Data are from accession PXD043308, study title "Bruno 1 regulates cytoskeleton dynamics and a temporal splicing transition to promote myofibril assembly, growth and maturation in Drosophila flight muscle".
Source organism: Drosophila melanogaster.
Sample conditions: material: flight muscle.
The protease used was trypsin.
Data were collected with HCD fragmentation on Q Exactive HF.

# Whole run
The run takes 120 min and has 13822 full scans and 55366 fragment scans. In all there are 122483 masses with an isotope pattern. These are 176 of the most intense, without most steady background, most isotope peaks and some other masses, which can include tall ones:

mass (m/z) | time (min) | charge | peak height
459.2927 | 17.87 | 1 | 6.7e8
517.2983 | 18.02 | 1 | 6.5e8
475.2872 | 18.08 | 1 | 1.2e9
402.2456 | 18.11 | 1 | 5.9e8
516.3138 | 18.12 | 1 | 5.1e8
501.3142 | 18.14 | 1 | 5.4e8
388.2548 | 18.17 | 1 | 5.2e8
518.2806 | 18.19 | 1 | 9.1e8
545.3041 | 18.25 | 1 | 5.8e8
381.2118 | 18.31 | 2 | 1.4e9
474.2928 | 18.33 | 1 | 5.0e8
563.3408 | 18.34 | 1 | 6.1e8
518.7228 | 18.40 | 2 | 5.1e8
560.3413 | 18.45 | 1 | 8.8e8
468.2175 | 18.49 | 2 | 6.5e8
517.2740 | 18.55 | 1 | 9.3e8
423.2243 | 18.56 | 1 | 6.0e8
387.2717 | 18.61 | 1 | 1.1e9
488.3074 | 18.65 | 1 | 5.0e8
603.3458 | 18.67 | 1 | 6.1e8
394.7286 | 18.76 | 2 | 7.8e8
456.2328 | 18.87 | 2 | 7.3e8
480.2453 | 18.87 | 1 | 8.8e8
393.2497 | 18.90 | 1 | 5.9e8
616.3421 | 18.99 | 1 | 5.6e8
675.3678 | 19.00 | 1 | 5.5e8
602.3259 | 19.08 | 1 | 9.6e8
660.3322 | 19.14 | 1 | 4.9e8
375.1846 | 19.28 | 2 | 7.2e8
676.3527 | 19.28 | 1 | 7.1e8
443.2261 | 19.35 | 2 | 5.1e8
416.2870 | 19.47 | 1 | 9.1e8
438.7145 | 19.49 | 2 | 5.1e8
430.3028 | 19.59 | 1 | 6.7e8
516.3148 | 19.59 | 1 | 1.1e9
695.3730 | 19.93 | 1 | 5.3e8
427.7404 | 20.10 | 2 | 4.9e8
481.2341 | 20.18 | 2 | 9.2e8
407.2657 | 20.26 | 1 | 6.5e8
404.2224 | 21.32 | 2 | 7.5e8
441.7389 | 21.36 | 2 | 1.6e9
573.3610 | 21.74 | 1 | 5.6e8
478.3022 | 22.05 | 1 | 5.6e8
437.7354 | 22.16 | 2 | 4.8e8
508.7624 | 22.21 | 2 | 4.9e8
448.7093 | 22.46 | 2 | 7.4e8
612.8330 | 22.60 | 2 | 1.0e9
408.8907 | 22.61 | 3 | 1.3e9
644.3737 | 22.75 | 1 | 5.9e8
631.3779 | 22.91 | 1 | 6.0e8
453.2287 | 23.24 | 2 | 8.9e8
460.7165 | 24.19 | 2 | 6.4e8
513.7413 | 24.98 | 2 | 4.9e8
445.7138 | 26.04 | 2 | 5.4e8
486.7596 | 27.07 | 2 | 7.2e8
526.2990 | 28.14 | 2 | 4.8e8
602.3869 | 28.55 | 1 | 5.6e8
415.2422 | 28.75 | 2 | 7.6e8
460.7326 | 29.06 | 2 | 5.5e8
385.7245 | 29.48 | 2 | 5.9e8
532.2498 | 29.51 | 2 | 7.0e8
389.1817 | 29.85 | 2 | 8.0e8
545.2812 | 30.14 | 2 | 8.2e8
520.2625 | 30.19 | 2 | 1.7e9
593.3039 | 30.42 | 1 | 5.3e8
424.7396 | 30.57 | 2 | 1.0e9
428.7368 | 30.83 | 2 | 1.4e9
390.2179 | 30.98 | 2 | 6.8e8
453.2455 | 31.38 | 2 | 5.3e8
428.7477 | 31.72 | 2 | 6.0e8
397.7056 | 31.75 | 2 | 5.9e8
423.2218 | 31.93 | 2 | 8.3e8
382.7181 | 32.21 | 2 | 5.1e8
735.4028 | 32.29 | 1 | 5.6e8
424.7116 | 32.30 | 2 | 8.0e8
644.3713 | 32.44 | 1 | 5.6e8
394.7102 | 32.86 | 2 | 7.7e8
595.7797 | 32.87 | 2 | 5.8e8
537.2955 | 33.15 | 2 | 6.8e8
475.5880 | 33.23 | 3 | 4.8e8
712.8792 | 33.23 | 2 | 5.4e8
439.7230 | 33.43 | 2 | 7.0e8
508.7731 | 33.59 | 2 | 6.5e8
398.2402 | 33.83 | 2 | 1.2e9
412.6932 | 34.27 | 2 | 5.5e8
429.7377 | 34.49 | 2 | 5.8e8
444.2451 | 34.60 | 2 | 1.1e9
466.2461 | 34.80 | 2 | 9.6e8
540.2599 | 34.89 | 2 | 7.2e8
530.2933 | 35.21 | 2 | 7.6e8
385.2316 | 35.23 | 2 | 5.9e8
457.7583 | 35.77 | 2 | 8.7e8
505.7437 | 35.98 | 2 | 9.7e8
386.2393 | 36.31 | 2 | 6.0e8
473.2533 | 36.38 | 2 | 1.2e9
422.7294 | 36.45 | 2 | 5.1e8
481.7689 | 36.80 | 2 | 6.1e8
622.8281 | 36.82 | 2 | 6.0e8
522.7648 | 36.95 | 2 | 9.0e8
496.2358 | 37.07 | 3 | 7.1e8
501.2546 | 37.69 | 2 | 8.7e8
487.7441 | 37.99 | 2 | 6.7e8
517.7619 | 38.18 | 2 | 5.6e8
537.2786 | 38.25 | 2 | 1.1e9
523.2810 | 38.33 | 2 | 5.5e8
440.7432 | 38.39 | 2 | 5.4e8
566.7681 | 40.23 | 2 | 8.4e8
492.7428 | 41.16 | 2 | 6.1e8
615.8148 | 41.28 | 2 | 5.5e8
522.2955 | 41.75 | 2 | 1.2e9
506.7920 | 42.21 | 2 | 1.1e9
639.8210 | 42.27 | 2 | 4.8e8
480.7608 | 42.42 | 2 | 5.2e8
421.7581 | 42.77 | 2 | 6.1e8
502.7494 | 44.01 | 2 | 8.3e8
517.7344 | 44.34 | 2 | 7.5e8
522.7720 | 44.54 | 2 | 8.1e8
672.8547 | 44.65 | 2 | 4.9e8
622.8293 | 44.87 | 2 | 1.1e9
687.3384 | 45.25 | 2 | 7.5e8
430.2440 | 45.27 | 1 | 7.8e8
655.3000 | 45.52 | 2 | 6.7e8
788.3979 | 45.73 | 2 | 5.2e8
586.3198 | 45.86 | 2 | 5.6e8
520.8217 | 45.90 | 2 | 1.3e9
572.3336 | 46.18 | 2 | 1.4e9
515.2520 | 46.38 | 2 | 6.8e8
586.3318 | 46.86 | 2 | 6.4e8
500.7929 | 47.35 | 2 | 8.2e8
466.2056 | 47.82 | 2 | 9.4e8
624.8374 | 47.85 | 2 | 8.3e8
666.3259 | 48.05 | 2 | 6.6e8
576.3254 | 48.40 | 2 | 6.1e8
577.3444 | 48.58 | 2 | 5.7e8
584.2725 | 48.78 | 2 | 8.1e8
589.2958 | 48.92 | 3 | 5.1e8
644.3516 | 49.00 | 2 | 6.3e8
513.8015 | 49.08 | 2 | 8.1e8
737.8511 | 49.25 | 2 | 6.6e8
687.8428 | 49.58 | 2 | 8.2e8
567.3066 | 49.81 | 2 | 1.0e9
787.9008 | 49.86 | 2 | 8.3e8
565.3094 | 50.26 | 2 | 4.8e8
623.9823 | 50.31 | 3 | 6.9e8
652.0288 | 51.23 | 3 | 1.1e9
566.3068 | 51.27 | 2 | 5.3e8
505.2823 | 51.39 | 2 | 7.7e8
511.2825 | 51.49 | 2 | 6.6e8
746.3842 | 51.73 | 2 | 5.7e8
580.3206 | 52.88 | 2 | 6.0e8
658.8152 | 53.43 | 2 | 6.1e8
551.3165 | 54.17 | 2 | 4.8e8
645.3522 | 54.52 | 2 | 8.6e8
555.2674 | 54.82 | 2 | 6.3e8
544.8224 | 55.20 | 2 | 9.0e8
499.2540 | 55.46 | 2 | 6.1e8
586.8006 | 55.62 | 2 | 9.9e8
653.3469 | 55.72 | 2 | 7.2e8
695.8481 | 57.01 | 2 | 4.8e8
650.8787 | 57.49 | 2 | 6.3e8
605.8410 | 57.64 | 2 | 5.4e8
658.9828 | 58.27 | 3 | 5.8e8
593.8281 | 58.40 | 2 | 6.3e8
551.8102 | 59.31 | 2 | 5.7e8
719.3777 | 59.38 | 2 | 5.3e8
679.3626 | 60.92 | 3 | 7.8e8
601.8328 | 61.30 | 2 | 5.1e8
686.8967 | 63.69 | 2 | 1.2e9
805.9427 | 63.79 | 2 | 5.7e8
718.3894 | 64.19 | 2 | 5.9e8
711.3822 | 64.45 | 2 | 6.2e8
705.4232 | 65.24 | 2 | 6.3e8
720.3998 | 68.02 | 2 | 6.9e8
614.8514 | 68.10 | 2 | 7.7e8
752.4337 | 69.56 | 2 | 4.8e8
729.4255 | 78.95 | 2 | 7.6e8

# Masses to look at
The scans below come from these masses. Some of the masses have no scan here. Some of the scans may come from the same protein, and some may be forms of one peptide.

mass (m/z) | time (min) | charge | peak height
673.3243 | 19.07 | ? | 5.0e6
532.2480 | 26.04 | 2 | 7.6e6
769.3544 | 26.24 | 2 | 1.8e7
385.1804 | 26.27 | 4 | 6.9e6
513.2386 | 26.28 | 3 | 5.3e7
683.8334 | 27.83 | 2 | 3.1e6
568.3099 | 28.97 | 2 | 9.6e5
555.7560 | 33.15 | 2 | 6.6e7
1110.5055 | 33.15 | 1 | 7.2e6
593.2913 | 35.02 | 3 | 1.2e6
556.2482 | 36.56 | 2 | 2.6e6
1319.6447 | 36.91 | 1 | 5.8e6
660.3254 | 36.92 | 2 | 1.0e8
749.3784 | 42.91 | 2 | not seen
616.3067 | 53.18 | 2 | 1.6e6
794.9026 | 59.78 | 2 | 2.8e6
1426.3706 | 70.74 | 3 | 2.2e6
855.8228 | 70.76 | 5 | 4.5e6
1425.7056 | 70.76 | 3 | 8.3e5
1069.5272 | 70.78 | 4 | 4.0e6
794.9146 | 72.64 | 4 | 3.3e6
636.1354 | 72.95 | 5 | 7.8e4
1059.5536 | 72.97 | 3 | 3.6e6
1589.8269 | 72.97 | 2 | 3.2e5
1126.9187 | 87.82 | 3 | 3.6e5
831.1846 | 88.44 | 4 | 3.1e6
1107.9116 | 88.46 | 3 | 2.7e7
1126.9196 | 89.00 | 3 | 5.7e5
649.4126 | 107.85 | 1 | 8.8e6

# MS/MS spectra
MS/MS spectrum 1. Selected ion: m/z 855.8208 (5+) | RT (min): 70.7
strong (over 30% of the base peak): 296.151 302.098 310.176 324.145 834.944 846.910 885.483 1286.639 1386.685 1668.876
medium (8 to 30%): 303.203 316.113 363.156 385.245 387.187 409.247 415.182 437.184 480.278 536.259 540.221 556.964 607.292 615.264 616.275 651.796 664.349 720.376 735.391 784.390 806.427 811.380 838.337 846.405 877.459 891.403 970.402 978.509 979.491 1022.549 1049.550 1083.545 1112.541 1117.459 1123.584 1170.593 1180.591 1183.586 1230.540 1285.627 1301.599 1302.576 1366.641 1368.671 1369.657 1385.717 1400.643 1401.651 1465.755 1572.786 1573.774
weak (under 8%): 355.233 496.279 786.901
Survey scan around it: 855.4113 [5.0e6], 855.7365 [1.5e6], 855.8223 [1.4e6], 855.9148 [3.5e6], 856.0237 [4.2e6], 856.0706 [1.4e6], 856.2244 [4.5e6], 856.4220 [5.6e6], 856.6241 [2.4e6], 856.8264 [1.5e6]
What it could be:
* AEDEGLITIEGINGGHVHIDYNC(cam)VPSVVYTHPEVAWVGK	0.90
Protein: Dihydrolipoyl dehydrogenase (Dld, Q9VVL7)
Interpreted peaks:
m/z 302.098: internal DEG
m/z 303.203: y3
m/z 316.113: b3
m/z 385.245: internal GLIT
m/z 415.182: internal DEGL
m/z 556.964: y15^3
m/z 615.264: b6
m/z 811.380: b8-18
m/z 834.944: y15^2
m/z 885.483: y8
m/z 978.509: b19^2
m/z 1022.549: y9
m/z 1123.584: y10
m/z 1285.627: y22^2
m/z 1286.639: y11
m/z 1368.671: y12-17
m/z 1385.717: y12
m/z 1668.876: y15
Likely interfering peptide: LC(cam)YVALDFEQEM(ox)ATAAASTSLEK (3+, m/z 855.40): b3 437.184, b5 607.292, y6 664.349, b6 720.376, y7 735.391, y8 806.427, y9 877.459, y11 1049.550

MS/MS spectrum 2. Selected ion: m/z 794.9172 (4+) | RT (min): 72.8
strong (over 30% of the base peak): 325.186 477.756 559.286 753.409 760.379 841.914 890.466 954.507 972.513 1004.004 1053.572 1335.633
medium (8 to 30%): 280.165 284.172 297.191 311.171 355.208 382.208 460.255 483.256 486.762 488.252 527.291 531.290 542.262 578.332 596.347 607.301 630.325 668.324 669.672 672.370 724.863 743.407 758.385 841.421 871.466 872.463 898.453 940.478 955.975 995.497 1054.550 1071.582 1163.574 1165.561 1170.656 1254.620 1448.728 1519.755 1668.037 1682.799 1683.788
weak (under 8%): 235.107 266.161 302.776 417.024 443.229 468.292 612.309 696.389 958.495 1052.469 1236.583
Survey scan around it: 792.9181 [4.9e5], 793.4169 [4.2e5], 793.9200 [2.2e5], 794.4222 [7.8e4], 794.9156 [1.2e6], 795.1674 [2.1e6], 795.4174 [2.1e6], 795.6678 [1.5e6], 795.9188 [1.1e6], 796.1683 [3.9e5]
What it could be:
* IPVNATFQTVVPNIYAIGDC(cam)IHGPMLAHK	0.99
Protein: Dihydrolipoyl dehydrogenase (Dld, Q9VVL7)
Interpreted peaks:
m/z 235.107: internal YA
m/z 266.161: y2-18
m/z 284.172: y2
m/z 311.171: internal PVN
m/z 325.186: internal PNI
m/z 355.208: y3
m/z 382.208: internal PVNA
m/z 468.292: y4
m/z 483.256: internal PVNAT
m/z 488.252: internal PNIY
m/z 559.286: internal PNIYA
m/z 578.332: b6-18
m/z 596.347: b6
m/z 630.325: internal PVNATF
m/z 668.324: y12^2
m/z 669.672: y18^3
m/z 672.370: internal PNIYAI
m/z 696.389: y6
m/z 724.863: y13^2
m/z 743.407: b7
m/z 753.409: y7
m/z 760.379: y14^2
m/z 841.914: y15^2
m/z 871.466: b8
m/z 872.463: b8 13C
m/z 890.466: y8
m/z 898.453: y16^2
m/z 954.507: b9-18
m/z 972.513: b9
m/z 995.497: y18-17^2
m/z 1004.004: y18^2
m/z 1053.572: b10-18
m/z 1054.550: b10-17
m/z 1071.582: b10
m/z 1163.574: y10
m/z 1170.656: b11
m/z 1335.633: y12
m/z 1448.728: y13
m/z 1519.755: y14
m/z 1682.799: y15
m/z 1683.788: y15 13C

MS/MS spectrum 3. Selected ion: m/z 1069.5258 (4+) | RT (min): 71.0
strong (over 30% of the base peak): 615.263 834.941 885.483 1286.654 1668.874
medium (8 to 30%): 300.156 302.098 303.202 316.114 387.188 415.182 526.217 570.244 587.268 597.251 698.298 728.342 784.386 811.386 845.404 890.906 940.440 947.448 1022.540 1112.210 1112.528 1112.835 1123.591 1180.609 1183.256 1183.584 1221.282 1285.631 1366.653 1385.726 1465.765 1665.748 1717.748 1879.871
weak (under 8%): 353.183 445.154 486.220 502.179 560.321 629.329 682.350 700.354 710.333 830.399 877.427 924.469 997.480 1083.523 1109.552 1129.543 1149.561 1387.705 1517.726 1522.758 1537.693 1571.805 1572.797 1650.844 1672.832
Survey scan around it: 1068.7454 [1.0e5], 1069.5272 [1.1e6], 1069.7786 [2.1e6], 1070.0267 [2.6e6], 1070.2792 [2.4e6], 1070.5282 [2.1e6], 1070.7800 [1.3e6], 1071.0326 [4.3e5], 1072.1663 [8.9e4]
The same neutral mass as scan 1, in a different charge state and at about the same time. Shared peaks include scan 1's y8, y9, y10, y11, y12, y15, y15^2 and y22^2.
What it could be:
* AEDEGLITIEGINGGHVHIDYNC(cam)VPSVVYTHPEVAWVGK	0.90
Protein: Dihydrolipoyl dehydrogenase (Dld, Q9VVL7)
Interpreted peaks:
m/z 300.156: internal EGL
m/z 302.098: internal DEG
m/z 303.202: y3
m/z 316.114: b3
m/z 415.182: internal DEGL
m/z 445.154: b4
m/z 502.179: b5
m/z 560.321: y5
m/z 587.268: a6
m/z 597.251: b6-18
m/z 615.263: b6
m/z 700.354: a7
m/z 710.333: b7-18
m/z 728.342: b7
m/z 811.386: b8-18
m/z 834.941: y15^2
m/z 885.483: y8
m/z 924.469: b9-18
m/z 1022.540: y9
m/z 1123.591: y10
m/z 1149.561: y31^3
m/z 1183.256: y32^3
m/z 1183.584: y32^3 13C
m/z 1285.631: y22^2
m/z 1286.654: y11
m/z 1385.726: y12
m/z 1517.726: y27^2
m/z 1571.805: y14
m/z 1572.797: y14 13C
m/z 1668.874: y15

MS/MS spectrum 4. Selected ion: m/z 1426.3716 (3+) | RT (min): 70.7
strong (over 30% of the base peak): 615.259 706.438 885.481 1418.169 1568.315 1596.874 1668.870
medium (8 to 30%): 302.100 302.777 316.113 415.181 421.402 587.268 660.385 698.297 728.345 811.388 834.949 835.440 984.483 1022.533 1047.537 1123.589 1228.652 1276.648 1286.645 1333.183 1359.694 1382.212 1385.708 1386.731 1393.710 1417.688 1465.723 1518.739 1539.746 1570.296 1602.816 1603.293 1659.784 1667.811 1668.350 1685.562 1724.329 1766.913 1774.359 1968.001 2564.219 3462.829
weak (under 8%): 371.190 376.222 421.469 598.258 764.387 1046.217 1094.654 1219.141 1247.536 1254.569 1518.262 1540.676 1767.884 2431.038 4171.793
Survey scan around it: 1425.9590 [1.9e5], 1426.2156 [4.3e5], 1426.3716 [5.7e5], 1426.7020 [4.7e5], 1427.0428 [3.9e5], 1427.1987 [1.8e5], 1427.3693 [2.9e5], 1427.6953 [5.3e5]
What it could be:
* AEDEGLITIEGIN(deam)GGHVHIDYNC(cam)VPSVVYTHPEVAWVGK selected as M+1	0.50
* AEDEGLITIEGINGGHVHIDYNC(cam)VPSVVYTHPEVAWVGK selected as M+2	0.30
* AEDEGLITIEGINGGHVHIDYN(deam)C(cam)VPSVVYTHPEVAWVGK selected as M+1	0.10
The 1 Da shift has two readings: isotope or deamidation.
Protein: Dihydrolipoyl dehydrogenase (Dld, Q9VVL7)
Interpreted peaks, assuming the first:
m/z 302.100: internal DEG
m/z 316.113: b3
m/z 415.181: internal DEGL
m/z 587.268: a6
m/z 615.259: b6
m/z 728.345: b7
m/z 811.388: b8-18
m/z 834.949: y15^2
m/z 885.481: y8
m/z 1022.533: y9
m/z 1123.589: y10
m/z 1276.648: y22-18^2
m/z 1286.645: y11
m/z 1385.708: y12
m/z 1603.293: y29^2
m/z 1667.811: y30^2
m/z 1668.870: y15
m/z 1724.329: y31^2

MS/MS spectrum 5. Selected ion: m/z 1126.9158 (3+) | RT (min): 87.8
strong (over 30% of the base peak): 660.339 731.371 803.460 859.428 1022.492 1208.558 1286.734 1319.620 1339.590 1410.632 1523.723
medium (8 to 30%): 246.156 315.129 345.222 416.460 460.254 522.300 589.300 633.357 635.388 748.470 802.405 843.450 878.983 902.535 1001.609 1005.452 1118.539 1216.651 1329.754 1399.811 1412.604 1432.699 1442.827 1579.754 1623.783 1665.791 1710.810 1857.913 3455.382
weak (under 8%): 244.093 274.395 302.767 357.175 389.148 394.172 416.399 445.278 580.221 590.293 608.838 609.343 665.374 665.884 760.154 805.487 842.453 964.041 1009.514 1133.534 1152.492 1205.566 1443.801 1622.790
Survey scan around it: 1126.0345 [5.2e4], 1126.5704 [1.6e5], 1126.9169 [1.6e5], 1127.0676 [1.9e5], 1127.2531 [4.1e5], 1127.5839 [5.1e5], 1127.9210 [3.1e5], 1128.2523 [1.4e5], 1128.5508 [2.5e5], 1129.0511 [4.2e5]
What it could be:
* ILGTHIIGPGAGELINEAVLAME(cam)YGAAAEDVAR	0.90
Protein: Dihydrolipoyl dehydrogenase (Dld, Q9VVL7)
Interpreted peaks:
m/z 244.093: internal NE
m/z 246.156: y2
m/z 315.129: internal NEA
m/z 345.222: y3
m/z 357.175: internal INE
m/z 389.148: internal AME(cam)
m/z 460.254: y4
m/z 522.300: b5
m/z 589.300: y5
m/z 608.838: b13^2
m/z 609.343: b13^2 13C
m/z 635.388: b6
m/z 660.339: y6
m/z 665.374: b14^2
m/z 731.371: y7
m/z 748.470: b7
m/z 802.405: y8
m/z 805.487: b8
m/z 843.450: b17^2
m/z 859.428: y9
m/z 878.983: b18^2
m/z 902.535: b9
m/z 1005.452: y10-17
m/z 1022.492: y10
m/z 1208.558: y11
m/z 1216.651: b13
m/z 1329.754: b14
m/z 1339.590: y12
m/z 1410.632: y13
m/z 1442.827: b15
m/z 1523.723: y14
m/z 1622.790: y15

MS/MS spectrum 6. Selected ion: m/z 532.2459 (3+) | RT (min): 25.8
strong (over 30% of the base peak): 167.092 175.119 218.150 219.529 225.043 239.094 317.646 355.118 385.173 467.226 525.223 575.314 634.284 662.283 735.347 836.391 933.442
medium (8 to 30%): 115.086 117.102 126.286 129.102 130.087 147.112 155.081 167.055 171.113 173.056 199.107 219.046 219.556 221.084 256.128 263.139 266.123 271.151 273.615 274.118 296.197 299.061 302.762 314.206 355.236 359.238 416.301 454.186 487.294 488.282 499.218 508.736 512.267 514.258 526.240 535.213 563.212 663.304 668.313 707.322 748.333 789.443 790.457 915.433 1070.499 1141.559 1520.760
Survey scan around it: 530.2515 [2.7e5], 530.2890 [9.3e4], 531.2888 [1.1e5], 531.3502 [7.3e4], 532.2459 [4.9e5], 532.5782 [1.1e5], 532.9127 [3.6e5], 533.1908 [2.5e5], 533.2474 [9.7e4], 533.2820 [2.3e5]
What it could be:
* VC(cam)H(cam)AHPTC(cam)SEALR	0.90
Protein: Dihydrolipoyl dehydrogenase (Dld, Q9VVL7)
Interpreted peaks:
m/z 175.119: y1
m/z 359.238: y3
m/z 454.186: b3
m/z 467.226: y8^2
m/z 488.282: y4
m/z 525.223: b4
m/z 526.240: precursor-18^3
m/z 563.212: internal C(cam)H(cam)AH
m/z 575.314: y5
m/z 634.284: a5
m/z 662.283: b5
m/z 668.313: y11^2
m/z 735.347: y6
m/z 748.333: y12^2
m/z 836.391: y7
m/z 915.433: y8-18
m/z 933.442: y8
m/z 1070.499: y9

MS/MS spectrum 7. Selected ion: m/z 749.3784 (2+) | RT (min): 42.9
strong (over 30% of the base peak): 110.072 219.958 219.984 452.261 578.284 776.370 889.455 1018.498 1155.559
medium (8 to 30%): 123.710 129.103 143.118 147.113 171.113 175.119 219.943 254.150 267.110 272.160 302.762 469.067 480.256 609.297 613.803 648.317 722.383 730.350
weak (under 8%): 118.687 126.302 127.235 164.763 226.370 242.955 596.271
What it could be:
* GLTAHEIQLAC(cam)ER	0.99
Protein: Peroxisomal membrane protein PEX14 (Pex14, Q9VPB8)
Interpreted peaks:
m/z 110.072: H immonium
m/z 143.118: a2
m/z 171.113: b2
m/z 175.119: y1
m/z 254.150: b3-18
m/z 267.110: internal HE
m/z 272.160: b3
m/z 452.261: a5
m/z 480.256: b5
m/z 578.284: y9^2
m/z 609.297: b6
m/z 613.803: y10^2
m/z 648.317: y5
m/z 722.383: b7
m/z 776.370: y6
m/z 889.455: y7
m/z 1018.498: y8
m/z 1155.559: y9

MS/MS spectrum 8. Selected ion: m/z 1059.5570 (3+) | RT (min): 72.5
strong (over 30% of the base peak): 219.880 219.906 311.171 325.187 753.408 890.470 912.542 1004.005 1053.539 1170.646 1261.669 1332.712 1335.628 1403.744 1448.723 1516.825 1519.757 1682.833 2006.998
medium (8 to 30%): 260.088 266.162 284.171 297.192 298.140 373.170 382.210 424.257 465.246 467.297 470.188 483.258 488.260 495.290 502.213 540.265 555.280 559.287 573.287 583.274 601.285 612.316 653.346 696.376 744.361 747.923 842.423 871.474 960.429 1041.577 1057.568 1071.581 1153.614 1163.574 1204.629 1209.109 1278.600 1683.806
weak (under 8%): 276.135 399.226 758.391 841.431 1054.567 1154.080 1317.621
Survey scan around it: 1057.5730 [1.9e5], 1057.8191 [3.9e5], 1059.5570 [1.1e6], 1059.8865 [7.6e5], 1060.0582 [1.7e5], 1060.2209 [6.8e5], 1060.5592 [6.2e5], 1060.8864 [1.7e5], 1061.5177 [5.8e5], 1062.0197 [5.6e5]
The same neutral mass as scan 2, in a different charge state and at about the same time. The peaks in common include scan 2's y7, y8, y10, y12, y13, y14, y15 and y18^2.
What it could be:
* IPVNATFQTVVPNIYAIGDC(cam)IHGPMLAHK	0.98
Protein: Dihydrolipoyl dehydrogenase (Dld, Q9VVL7)
Interpreted peaks:
m/z 266.162: y2-18
m/z 284.171: y2
m/z 311.171: internal PVN
m/z 325.187: internal PNI
m/z 382.210: internal PVNA
m/z 424.257: b4
m/z 467.297: a5
m/z 483.258: internal PVNAT
m/z 495.290: b5
m/z 559.287: internal PNIYA
m/z 696.376: y6
m/z 753.408: y7
m/z 871.474: b8
m/z 890.470: y8
m/z 1004.005: y18^2
m/z 1053.539: y19^2
m/z 1054.567: b10-17
m/z 1071.581: b10
m/z 1153.614: y21^2
m/z 1163.574: y10
m/z 1170.646: b11
m/z 1209.109: y22-17^2
m/z 1278.600: y11
m/z 1317.621: y12-18
m/z 1335.628: y12
m/z 1448.723: y13
m/z 1519.757: y14
m/z 1682.833: y15
m/z 2006.998: y18

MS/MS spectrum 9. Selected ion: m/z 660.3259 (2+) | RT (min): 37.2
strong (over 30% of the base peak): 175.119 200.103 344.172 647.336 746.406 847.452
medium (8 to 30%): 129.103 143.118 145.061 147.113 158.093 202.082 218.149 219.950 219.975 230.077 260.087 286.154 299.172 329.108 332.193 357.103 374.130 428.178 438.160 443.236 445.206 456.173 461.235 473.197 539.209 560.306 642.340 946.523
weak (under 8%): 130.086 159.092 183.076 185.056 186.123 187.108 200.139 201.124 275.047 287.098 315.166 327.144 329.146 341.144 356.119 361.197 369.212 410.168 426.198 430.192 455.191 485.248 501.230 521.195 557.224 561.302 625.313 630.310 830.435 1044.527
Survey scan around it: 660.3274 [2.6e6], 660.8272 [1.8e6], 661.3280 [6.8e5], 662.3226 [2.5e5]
What it could be:
* SGDNVTVSVENAK	0.99
Protein: Dihydrolipoyl dehydrogenase (Dld, Q9VVL7)
Interpreted peaks:
m/z 129.103: y1-18
m/z 130.086: y1-17
m/z 145.061: b2
m/z 147.113: y1
m/z 187.108: internal VS
m/z 200.139: y2-18
m/z 201.124: y2-17
m/z 202.082: internal DN-28
m/z 218.149: y2
m/z 230.077: internal DN
m/z 260.087: b3
m/z 287.098: internal GDN
m/z 315.166: y3-17
m/z 329.146: internal DNV
m/z 332.193: y3
m/z 356.119: b4-18
m/z 357.103: b4-17
m/z 374.130: b4
m/z 430.192: internal DNVT
m/z 445.206: a5
m/z 455.191: b5-18
m/z 456.173: b5-17
m/z 461.235: y4
m/z 473.197: b5
m/z 557.224: b6-17
m/z 560.306: y5
m/z 630.310: y6-17
m/z 647.336: y6
m/z 746.406: y7
m/z 830.435: y8-17
m/z 847.452: y8
m/z 946.523: y9

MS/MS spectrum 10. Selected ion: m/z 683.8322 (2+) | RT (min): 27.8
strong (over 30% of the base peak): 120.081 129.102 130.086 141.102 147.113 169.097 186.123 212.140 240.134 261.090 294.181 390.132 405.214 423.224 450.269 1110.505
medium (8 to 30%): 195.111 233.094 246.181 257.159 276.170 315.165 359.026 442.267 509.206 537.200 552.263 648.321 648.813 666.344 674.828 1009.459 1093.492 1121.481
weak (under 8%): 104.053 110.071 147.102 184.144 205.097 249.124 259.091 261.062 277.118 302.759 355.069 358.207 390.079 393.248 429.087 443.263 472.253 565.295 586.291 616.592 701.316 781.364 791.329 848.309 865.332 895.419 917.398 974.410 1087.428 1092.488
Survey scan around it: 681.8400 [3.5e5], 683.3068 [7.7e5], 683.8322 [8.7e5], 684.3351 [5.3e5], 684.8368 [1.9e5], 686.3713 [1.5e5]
What it could be:
* AK(cam)TNNDTDGFVK	0.70
Protein: Dihydrolipoyl dehydrogenase (Dld, Q9VVL7), if the peptide is right
Interpreted peaks:
m/z 120.081: F immonium
m/z 129.102: y1-18
m/z 130.086: y1-17
m/z 147.113: y1
m/z 205.097: internal GF
m/z 240.134: b2-17
m/z 246.181: y2
m/z 257.159: b2
m/z 358.207: b3
m/z 393.248: y3
m/z 450.269: y4
m/z 472.253: b4
m/z 565.295: y5
m/z 586.291: b5
m/z 648.321: y11^2
m/z 666.344: y6
m/z 674.828: precursor-18^2
m/z 701.316: b6
m/z 781.364: y7
m/z 895.419: y8
m/z 917.398: b8
m/z 974.410: b9
m/z 1009.459: y9
m/z 1092.488: y10-18
m/z 1093.492: y10-17
m/z 1110.505: y10
m/z 1121.481: b10

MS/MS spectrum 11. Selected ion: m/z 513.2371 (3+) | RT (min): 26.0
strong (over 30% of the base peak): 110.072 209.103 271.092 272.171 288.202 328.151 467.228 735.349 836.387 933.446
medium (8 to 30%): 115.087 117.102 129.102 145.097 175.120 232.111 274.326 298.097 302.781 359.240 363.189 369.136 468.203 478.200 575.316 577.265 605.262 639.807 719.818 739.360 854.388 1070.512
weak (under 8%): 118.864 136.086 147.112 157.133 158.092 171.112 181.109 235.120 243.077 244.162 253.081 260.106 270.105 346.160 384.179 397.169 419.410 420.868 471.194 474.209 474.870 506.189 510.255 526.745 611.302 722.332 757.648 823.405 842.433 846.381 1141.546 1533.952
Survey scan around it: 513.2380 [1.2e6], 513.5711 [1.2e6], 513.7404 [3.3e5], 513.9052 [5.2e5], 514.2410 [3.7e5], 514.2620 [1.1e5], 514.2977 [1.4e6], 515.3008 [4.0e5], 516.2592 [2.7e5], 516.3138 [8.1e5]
Relative to scan 6, the neutral mass is about 57.03 Da lighter. Shared peaks include scan 6's y1, y3, y5, y6, y7, y8, y8^2 and y9. Shifted by that mass, divided by the ion's charge: that scan's b3 to 397.169, b4 to 468.203, b5 to 605.262, y11^2 to 639.807, y12^2 to 719.818.
What it could be:
* VC(cam)HAHPTC(cam)SEALR	0.99
Protein: Dihydrolipoyl dehydrogenase (Dld, Q9VVL7)
Interpreted peaks:
m/z 110.072: H immonium
m/z 158.092: y1-17
m/z 175.120: y1
m/z 181.109: internal HA-28
m/z 209.103: internal HA
m/z 232.111: a2
m/z 235.120: internal HP
m/z 260.106: b2
m/z 270.105: internal C(cam)H-28
m/z 288.202: y2
m/z 298.097: internal C(cam)H
m/z 346.160: internal HAH
m/z 359.240: y3
m/z 369.136: internal C(cam)HA
m/z 397.169: b3
m/z 467.228: y8^2
m/z 468.203: b4
m/z 526.745: y9-18^2
m/z 575.316: y5
m/z 577.265: a5
m/z 605.262: b5
m/z 639.807: y11^2
m/z 719.818: y12^2
m/z 735.349: y6
m/z 836.387: y7
m/z 933.446: y8
m/z 1070.512: y9
m/z 1141.546: y10
Likely interfering peptide: ATDQTFSEK (2+, m/z 513.74): y1 147.112, y3 363.189, y4 510.255, y5 611.302, y6 739.360, y7 854.388

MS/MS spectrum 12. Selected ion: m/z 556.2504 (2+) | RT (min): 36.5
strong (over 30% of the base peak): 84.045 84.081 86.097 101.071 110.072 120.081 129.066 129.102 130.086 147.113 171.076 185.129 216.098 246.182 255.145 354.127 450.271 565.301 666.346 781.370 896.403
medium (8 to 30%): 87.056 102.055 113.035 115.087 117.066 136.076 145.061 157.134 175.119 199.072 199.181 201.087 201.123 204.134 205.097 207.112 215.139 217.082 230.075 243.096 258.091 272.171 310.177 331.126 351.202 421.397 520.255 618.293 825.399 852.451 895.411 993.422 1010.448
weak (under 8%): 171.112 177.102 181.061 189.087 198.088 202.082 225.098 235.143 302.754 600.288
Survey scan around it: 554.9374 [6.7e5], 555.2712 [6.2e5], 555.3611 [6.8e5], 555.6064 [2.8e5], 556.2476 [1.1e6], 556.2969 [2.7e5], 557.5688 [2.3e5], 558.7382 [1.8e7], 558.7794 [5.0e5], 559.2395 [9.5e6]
What it could be:
* TNN(deam)DTDGFVK	0.98
Protein: Dihydrolipoyl dehydrogenase (Dld, Q9VVL7)
Interpreted peaks:
m/z 84.081: K-17 immonium
m/z 87.056: N immonium
m/z 120.081: F immonium
m/z 129.102: y1-18
m/z 130.086: y1-17
m/z 147.113: y1
m/z 198.088: b2-18
m/z 199.072: b2-17
m/z 216.098: b2
m/z 246.182: y2
m/z 331.126: b3
m/z 450.271: y4
m/z 565.301: y5
m/z 666.346: y6
m/z 781.370: y7
m/z 896.403: y8
m/z 993.422: y9-17
m/z 1010.448: y9

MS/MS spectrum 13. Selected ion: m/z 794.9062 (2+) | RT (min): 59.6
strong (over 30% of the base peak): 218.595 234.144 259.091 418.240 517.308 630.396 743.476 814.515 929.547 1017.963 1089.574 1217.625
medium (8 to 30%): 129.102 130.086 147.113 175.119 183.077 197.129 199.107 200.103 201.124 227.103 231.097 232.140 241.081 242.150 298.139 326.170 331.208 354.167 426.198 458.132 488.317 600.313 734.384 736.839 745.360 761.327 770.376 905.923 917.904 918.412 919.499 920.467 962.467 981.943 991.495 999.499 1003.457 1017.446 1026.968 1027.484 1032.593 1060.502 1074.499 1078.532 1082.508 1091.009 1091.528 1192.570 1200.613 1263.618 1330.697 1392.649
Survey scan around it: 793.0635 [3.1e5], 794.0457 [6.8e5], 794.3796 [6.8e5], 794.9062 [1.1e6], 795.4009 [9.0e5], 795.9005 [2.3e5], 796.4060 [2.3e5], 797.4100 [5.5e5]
What it could be:
* EEIQC(cam)DALLVSVGR	0.99
Protein: Dihydrolipoyl dehydrogenase (Dld, Q9VVL7)
Interpreted peaks:
m/z 175.119: y1
m/z 231.097: a2
m/z 232.140: y2
m/z 241.081: b2-18
m/z 242.150: internal IQ
m/z 259.091: b2
m/z 331.208: y3
m/z 354.167: b3-18
m/z 418.240: y4
m/z 517.308: y5
m/z 600.313: y11-18^2
m/z 630.396: y6
m/z 743.476: y7
m/z 814.515: y8
m/z 929.547: y9
m/z 1089.574: y10
m/z 1200.613: y11-17
m/z 1217.625: y11
m/z 1330.697: y12
Likely interfering peptide: VPEANSAWMDTVIR (2+, m/z 794.89): b2 197.129, b3 326.170, y4 488.317, y6 734.384, y7 920.467, y8 991.495, y9 1078.532, y10 1192.570, y11 1263.618, y12 1392.649

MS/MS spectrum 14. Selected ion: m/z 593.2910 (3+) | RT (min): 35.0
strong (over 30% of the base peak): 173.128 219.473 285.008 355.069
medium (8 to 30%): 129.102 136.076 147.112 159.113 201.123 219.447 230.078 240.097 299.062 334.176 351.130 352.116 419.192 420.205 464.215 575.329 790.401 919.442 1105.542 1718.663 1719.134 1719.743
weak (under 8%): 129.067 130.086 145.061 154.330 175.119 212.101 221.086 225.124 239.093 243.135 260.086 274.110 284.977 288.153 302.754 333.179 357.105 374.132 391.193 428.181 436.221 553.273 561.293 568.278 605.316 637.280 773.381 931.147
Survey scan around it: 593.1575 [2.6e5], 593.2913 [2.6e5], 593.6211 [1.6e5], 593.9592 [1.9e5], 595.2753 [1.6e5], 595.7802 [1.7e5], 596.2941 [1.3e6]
Against scan 9, this peptide measures about 458.21 Da heavier. The peaks in common include scan 9's b2, b3, b4 and y1. Shifted by that mass: that scan's y3 to 790.401 (y7 here), y4 to 919.442 (y8 here), y6 to 1105.542 (y10 here).
What it could be:
* SGDNVTVSVENAK(cam)SGEK	0.75
Protein: Dihydrolipoyl dehydrogenase (Dld, Q9VVL7), if the peptide is right
Interpreted peaks:
m/z 129.102: y1-18
m/z 130.086: y1-17
m/z 145.061: b2
m/z 147.112: y1
m/z 260.086: b3
m/z 333.179: y3
m/z 357.105: b4-17
m/z 374.132: b4
m/z 420.205: y4
m/z 553.273: y10^2
m/z 605.316: y5
m/z 773.381: y7-17
m/z 790.401: y7
m/z 919.442: y8
m/z 1105.542: y10

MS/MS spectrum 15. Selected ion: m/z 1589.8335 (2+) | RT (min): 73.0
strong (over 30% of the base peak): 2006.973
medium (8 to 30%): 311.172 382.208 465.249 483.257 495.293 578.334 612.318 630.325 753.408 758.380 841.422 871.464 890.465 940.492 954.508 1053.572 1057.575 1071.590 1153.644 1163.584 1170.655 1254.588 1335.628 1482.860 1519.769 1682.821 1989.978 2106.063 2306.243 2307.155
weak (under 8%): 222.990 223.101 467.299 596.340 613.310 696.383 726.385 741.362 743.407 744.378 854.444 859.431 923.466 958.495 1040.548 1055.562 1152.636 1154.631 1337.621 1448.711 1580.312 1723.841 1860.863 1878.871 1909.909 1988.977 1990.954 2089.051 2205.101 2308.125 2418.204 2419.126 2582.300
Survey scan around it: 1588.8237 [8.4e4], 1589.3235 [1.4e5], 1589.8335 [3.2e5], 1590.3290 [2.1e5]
What it could be:
* IPVNATFQTVVPNIYAIGDC(cam)IHGPMLAHK selected as M+2	0.99
Protein: Dihydrolipoyl dehydrogenase (Dld, Q9VVL7)
Interpreted peaks:
m/z 311.172: internal PVN
m/z 382.208: internal PVNA
m/z 467.299: a5
m/z 483.257: internal PVNAT
m/z 495.293: b5
m/z 578.334: b6-18
m/z 596.340: b6
m/z 630.325: internal PVNATF
m/z 696.383: y6
m/z 726.385: b7-17
m/z 743.407: b7
m/z 753.408: y7
m/z 854.444: b8-17
m/z 871.464: b8
m/z 890.465: y8
m/z 954.508: b9-18
m/z 1053.572: b10-18
m/z 1071.590: b10
m/z 1152.636: b11-18
m/z 1153.644: b11-17
m/z 1163.584: y10
m/z 1170.655: b11
m/z 1335.628: y12
m/z 1448.711: y13
m/z 1519.769: y14
m/z 1580.312: precursor-17^2
m/z 1682.821: y15
m/z 1909.909: y17
m/z 1988.977: y18-18
m/z 1989.978: y18-17
m/z 2006.973: y18
m/z 2089.051: y19-17
m/z 2106.063: y19
m/z 2205.101: y20

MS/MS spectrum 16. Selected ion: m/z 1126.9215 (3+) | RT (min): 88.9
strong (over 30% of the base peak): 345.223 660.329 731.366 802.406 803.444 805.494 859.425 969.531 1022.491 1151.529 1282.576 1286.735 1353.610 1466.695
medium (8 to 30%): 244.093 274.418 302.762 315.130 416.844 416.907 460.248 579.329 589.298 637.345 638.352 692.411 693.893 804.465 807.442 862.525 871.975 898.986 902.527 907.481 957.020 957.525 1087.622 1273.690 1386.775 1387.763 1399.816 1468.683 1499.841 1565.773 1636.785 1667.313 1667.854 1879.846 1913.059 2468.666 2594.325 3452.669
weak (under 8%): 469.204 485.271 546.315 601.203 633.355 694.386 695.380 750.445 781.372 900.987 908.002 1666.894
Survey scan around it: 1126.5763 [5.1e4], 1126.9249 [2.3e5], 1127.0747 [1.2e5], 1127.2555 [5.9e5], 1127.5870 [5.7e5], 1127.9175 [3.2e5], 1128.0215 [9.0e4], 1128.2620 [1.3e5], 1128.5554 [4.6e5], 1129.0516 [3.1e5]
The same precursor as scan 5. A modification may sit on another residue here, which would move the fragments between the two sites. Shared peaks include scan 5's y3, y4, y5, y6, y7, y8, y9 and y10.
What it could be:
* ILGTH(cam)IIGPGAGELINEAVLAMEYGAAAEDVAR	0.70
Protein: Dihydrolipoyl dehydrogenase (Dld, Q9VVL7), if the peptide is right
Interpreted peaks:
m/z 244.093: internal NE
m/z 315.130: internal NEA
m/z 345.223: y3
m/z 460.248: y4
m/z 579.329: b5
m/z 589.298: y5
m/z 637.345: b13^2
m/z 660.329: y6
m/z 692.411: b6
m/z 693.893: b14^2
m/z 731.366: y7
m/z 750.445: b15^2
m/z 802.406: y8
m/z 805.494: b7
m/z 807.442: b16^2
m/z 859.425: y9
m/z 862.525: b8
m/z 871.975: b17^2
m/z 898.986: b18-17^2
m/z 907.481: b18^2
m/z 957.020: b19^2
m/z 957.525: b19^2 13C
m/z 1022.491: y10
m/z 1087.622: b11
m/z 1151.529: y11
m/z 1273.690: b13
m/z 1282.576: y12
m/z 1353.610: y13
m/z 1386.775: b14
m/z 1466.695: y14
m/z 1499.841: b15
m/z 1565.773: y15
m/z 1636.785: y16
m/z 1913.059: b19

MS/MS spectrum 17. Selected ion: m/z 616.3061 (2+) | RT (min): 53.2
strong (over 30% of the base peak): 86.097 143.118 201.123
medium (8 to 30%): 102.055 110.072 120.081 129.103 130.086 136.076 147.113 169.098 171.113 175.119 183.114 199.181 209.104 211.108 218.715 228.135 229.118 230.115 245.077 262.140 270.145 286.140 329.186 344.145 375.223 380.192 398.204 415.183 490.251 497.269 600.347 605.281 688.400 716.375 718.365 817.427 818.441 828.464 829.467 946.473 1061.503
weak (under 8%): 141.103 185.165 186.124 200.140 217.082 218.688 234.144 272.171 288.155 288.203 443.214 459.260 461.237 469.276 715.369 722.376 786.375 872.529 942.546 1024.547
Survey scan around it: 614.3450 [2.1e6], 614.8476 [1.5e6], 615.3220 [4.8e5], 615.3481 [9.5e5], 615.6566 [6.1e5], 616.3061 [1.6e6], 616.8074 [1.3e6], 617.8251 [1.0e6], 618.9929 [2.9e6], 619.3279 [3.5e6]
What it could be:
* AVDEVLDDIDK	0.99
Protein: Peroxisomal membrane protein PEX14 (Pex14, Q9VPB8)
Interpreted peaks:
m/z 86.097: L/I immonium
m/z 102.055: E immonium
m/z 129.103: y1-18
m/z 130.086: y1-17
m/z 143.118: a2
m/z 147.113: y1
m/z 171.113: b2
m/z 262.140: y2
m/z 286.140: b3
m/z 344.145: internal VDE
m/z 375.223: y3
m/z 415.183: b4
m/z 443.214: internal VDEV
m/z 490.251: y4
m/z 605.281: y5
m/z 718.365: y6
m/z 817.427: y7
m/z 946.473: y8
m/z 1061.503: y9
Likely interfering peptide: SSLILDSQLPR (2+, m/z 614.85): y1 175.119, y2 272.171, b3 288.155, y5 600.347, y6 715.369, y7 828.464

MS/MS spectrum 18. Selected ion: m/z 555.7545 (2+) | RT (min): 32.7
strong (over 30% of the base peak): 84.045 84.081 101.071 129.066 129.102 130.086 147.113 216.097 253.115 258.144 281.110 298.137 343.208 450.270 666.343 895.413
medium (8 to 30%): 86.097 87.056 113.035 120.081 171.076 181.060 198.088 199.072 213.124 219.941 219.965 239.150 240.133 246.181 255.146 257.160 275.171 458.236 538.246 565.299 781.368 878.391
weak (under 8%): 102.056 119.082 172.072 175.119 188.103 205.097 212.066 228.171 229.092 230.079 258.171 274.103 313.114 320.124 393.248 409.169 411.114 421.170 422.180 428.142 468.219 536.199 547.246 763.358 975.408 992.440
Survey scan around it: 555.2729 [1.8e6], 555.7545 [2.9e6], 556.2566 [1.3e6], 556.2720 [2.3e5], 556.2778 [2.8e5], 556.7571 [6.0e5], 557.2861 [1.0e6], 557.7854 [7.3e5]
Compared with scan 12, the neutral mass is about 0.99 Da lighter. Recurring here: that scan's b2, y1, y2, y4, y5, y6 and y7. Shifted by that mass: scan 12's y8 to 895.413.
What it could be:
* TNNDTDGFVK	0.99
Protein: Dihydrolipoyl dehydrogenase (Dld, Q9VVL7)
Interpreted peaks:
m/z 84.081: K-17 immonium
m/z 87.056: N immonium
m/z 120.081: F immonium
m/z 129.102: y1-18
m/z 130.086: y1-17
m/z 147.113: y1
m/z 188.103: a2
m/z 198.088: b2-18
m/z 199.072: b2-17
m/z 216.097: b2
m/z 228.171: y2-18
m/z 246.181: y2
m/z 274.103: internal TDG
m/z 313.114: b3-17
m/z 320.124: internal DGF
m/z 393.248: y3
m/z 421.170: internal TDGF
m/z 428.142: b4-17
m/z 450.270: y4
m/z 547.246: precursor-17^2
m/z 565.299: y5
m/z 666.343: y6
m/z 763.358: y7-18
m/z 781.368: y7
m/z 878.391: y8-17
m/z 895.413: y8

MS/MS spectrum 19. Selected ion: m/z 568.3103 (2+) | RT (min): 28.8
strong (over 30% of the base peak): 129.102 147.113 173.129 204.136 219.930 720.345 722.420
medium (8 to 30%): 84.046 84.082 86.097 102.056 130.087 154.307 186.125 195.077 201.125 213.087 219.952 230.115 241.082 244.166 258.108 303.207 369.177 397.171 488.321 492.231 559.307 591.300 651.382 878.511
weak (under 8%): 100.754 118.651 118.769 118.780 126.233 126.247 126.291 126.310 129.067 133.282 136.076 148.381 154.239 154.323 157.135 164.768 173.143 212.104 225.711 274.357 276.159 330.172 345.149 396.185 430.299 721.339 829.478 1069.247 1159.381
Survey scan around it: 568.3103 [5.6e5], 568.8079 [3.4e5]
What it could be:
* QEGVAYK(cam)VGK	0.90
Protein: Dihydrolipoyl dehydrogenase (Dld, Q9VVL7)
Interpreted peaks:
m/z 84.046: E-18 immonium
m/z 84.082: K-17 immonium
m/z 102.056: E immonium
m/z 129.102: y1-18
m/z 130.087: y1-17
m/z 136.076: Y immonium
m/z 147.113: y1
m/z 186.125: y2-18
m/z 204.136: y2
m/z 230.115: a2
m/z 241.082: b2-17
m/z 258.108: b2
m/z 303.207: y3
m/z 396.185: b4-18
m/z 397.171: b4-17
m/z 488.321: y4
m/z 559.307: precursor-18^2
m/z 651.382: y5
m/z 722.420: y6
m/z 878.511: y8

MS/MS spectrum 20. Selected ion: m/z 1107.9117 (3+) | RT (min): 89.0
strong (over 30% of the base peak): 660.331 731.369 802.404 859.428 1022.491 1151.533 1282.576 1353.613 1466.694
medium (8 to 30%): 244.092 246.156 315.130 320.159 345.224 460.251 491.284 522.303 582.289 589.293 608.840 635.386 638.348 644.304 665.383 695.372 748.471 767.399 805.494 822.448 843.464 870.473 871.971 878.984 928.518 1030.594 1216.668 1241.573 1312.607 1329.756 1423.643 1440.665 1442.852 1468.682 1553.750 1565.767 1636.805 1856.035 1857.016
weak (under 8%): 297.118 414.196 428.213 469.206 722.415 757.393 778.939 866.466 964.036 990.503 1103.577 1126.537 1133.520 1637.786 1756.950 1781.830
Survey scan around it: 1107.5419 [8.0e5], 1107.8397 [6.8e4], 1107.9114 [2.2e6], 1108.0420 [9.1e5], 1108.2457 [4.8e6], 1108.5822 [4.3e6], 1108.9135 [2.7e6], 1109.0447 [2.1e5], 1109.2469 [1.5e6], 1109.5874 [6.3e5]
Compared with scan 5, the neutral mass is about 57.01 Da lighter. Recurring here: that scan's y3, y4, y5, y6, y7, y8, y9 and y10. Shifted by that mass: that scan's y11 to 1151.533, y12 to 1282.576, y13 to 1353.613, y14 to 1466.694, y15 to 1565.767.
What it could be:
* ILGTHIIGPGAGELINEAVLAMEYGAAAEDVAR	0.99
Protein: Dihydrolipoyl dehydrogenase (Dld, Q9VVL7)
Interpreted peaks:
m/z 244.092: internal NE
m/z 246.156: y2
m/z 297.118: internal NEA-18
m/z 315.130: internal NEA
m/z 345.224: y3
m/z 414.196: internal NEAV
m/z 428.213: internal INEA
m/z 460.251: y4
m/z 522.303: b5
m/z 589.293: y5
m/z 608.840: b13^2
m/z 635.386: b6
m/z 660.331: y6
m/z 665.383: b14^2
m/z 731.369: y7
m/z 748.471: b7
m/z 778.939: b16^2
m/z 802.404: y8
m/z 805.494: b8
m/z 843.464: b17^2
m/z 859.428: y9
m/z 870.473: b18-17^2
m/z 878.984: b18^2
m/z 928.518: b19^2
m/z 1022.491: y10
m/z 1030.594: b11
m/z 1133.520: y11-18
m/z 1151.533: y11
m/z 1216.668: b13
m/z 1282.576: y12
m/z 1329.756: b14
m/z 1353.613: y13
m/z 1466.694: y14
m/z 1565.767: y15
m/z 1636.805: y16
m/z 1756.950: b18
m/z 1856.035: b19

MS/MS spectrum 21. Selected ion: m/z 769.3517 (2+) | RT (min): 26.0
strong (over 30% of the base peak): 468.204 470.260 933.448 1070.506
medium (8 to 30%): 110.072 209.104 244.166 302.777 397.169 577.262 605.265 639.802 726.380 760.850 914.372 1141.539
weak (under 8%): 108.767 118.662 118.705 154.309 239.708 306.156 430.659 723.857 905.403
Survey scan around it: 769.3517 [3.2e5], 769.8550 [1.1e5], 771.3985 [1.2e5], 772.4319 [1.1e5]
The same neutral mass as scan 11, at another charge and at about the same time. Shared peaks include scan 11's b3, b4, b5, y8, y9, y10 and y11^2.
What it could be:
* VC(cam)HAHPTC(cam)SEALR	0.90
Protein: Dihydrolipoyl dehydrogenase (Dld, Q9VVL7)
Interpreted peaks:
m/z 110.072: H immonium
m/z 209.104: internal HA
m/z 306.156: internal AHP
m/z 397.169: b3
m/z 468.204: b4
m/z 605.265: b5
m/z 639.802: y11^2
m/z 760.850: precursor-17^2
m/z 933.448: y8
m/z 1070.506: y9
m/z 1141.539: y10

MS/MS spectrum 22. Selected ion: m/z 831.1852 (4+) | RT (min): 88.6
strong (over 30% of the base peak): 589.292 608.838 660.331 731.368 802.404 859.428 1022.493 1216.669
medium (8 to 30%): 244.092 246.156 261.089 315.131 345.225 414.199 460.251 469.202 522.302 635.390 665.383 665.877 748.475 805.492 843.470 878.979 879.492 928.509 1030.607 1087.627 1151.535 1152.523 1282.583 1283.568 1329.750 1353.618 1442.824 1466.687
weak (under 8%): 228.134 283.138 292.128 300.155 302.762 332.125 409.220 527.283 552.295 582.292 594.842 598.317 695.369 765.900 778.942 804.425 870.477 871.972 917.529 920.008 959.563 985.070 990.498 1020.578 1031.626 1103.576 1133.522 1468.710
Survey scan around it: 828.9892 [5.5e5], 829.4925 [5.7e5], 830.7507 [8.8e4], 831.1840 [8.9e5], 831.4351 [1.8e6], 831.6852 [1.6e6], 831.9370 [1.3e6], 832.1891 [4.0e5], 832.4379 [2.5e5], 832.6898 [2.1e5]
Same neutral mass as scan 20, in a different charge state and at about the same time. Shared peaks include scan 20's y7, y8, y9, y10, y11, y12, y13 and y14.
What it could be:
* ILGTHIIGPGAGELINEAVLAMEYGAAAEDVAR	0.99
Protein: Dihydrolipoyl dehydrogenase (Dld, Q9VVL7)
Interpreted peaks:
m/z 228.134: internal IN
m/z 244.092: internal NE
m/z 246.156: y2
m/z 261.089: internal ME
m/z 283.138: internal GPGA
m/z 292.128: internal YGA
m/z 300.155: internal GEL
m/z 315.131: internal NEA
m/z 332.125: internal AME
m/z 345.225: y3
m/z 409.220: internal LGTH
m/z 414.199: internal NEAV
m/z 460.251: y4
m/z 522.302: b5
m/z 589.292: y5
m/z 608.838: b13^2
m/z 635.390: b6
m/z 660.331: y6
m/z 665.383: b14^2
m/z 731.368: y7
m/z 748.475: b7
m/z 778.942: b16^2
m/z 802.404: y8
m/z 805.492: b8
m/z 843.470: b17^2
m/z 859.428: y9
m/z 870.477: b18-17^2
m/z 878.979: b18^2
m/z 920.008: b19-17^2
m/z 928.509: b19^2
m/z 959.563: b10
m/z 985.070: b20^2
m/z 1020.578: b21^2
m/z 1022.493: y10
m/z 1030.607: b11
m/z 1087.627: b12
m/z 1133.522: y11-18
m/z 1151.535: y11
m/z 1216.669: b13
m/z 1282.583: y12
m/z 1329.750: b14
m/z 1353.618: y13
m/z 1442.824: b15
m/z 1466.687: y14

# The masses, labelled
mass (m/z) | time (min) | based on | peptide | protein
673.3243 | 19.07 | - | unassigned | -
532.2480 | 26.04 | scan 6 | VC(cam)H(cam)AHPTC(cam)SEALR | Dld
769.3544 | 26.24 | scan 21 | VC(cam)HAHPTC(cam)SEALR | Dld
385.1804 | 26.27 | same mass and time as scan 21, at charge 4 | VC(cam)HAHPTC(cam)SEALR | Dld
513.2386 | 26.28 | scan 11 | VC(cam)HAHPTC(cam)SEALR | Dld
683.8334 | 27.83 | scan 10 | AK(cam)TNNDTDGFVK (uncertain) | Dld, if the peptide is right
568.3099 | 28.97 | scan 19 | QEGVAYK(cam)VGK | Dld
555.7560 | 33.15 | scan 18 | TNNDTDGFVK | Dld
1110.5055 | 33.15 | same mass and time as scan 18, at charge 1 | TNNDTDGFVK | Dld
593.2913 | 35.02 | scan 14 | SGDNVTVSVENAK(cam)SGEK (uncertain) | Dld, if the peptide is right
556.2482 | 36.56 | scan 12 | TNN(deam)DTDGFVK | Dld
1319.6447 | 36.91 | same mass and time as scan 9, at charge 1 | SGDNVTVSVENAK | Dld
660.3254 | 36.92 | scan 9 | SGDNVTVSVENAK | Dld
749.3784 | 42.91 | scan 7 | GLTAHEIQLAC(cam)ER | Pex14
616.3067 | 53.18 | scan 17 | AVDEVLDDIDK | Pex14
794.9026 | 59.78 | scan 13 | EEIQC(cam)DALLVSVGR | Dld
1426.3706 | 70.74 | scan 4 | AEDEGLITIEGIN(deam)GGHVHIDYNC(cam)VPSVVYTHPEVAWVGK selected as M+1 (uncertain) | Dld
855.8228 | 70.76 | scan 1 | AEDEGLITIEGINGGHVHIDYNC(cam)VPSVVYTHPEVAWVGK | Dld
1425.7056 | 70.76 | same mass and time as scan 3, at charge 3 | AEDEGLITIEGINGGHVHIDYNC(cam)VPSVVYTHPEVAWVGK | Dld
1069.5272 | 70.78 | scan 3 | AEDEGLITIEGINGGHVHIDYNC(cam)VPSVVYTHPEVAWVGK | Dld
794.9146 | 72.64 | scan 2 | IPVNATFQTVVPNIYAIGDC(cam)IHGPMLAHK | Dld
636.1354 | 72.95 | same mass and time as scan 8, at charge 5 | IPVNATFQTVVPNIYAIGDC(cam)IHGPMLAHK | Dld
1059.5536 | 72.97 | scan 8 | IPVNATFQTVVPNIYAIGDC(cam)IHGPMLAHK | Dld
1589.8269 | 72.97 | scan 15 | IPVNATFQTVVPNIYAIGDC(cam)IHGPMLAHK selected as M+2 | Dld
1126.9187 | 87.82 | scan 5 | ILGTHIIGPGAGELINEAVLAME(cam)YGAAAEDVAR | Dld
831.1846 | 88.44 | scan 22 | ILGTHIIGPGAGELINEAVLAMEYGAAAEDVAR | Dld
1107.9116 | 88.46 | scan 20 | ILGTHIIGPGAGELINEAVLAMEYGAAAEDVAR | Dld
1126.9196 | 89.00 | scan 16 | ILGTH(cam)IIGPGAGELINEAVLAMEYGAAAEDVAR (uncertain) | Dld, if the peptide is right
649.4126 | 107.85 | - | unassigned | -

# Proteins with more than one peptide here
- Scans 1, 2, 3, 4, 5, 6, 8, 9, 11, 12, 13, 15, 18, 19, 20, 21 and 22: 8 peptides of Dihydrolipoyl dehydrogenase (Dld, Q9VVL7). These scans cover residues 280-292, 297-310, 332-399, 406-415, 426-435 and 445-490 of its 504 residues. Scans 10, 14 and 16 may belong here too.
- Scans 7 and 17: 2 peptides of Peroxisomal membrane protein PEX14 (Pex14, Q9VPB8). These scans cover residues 66-78 and 153-163 of its 280 residues.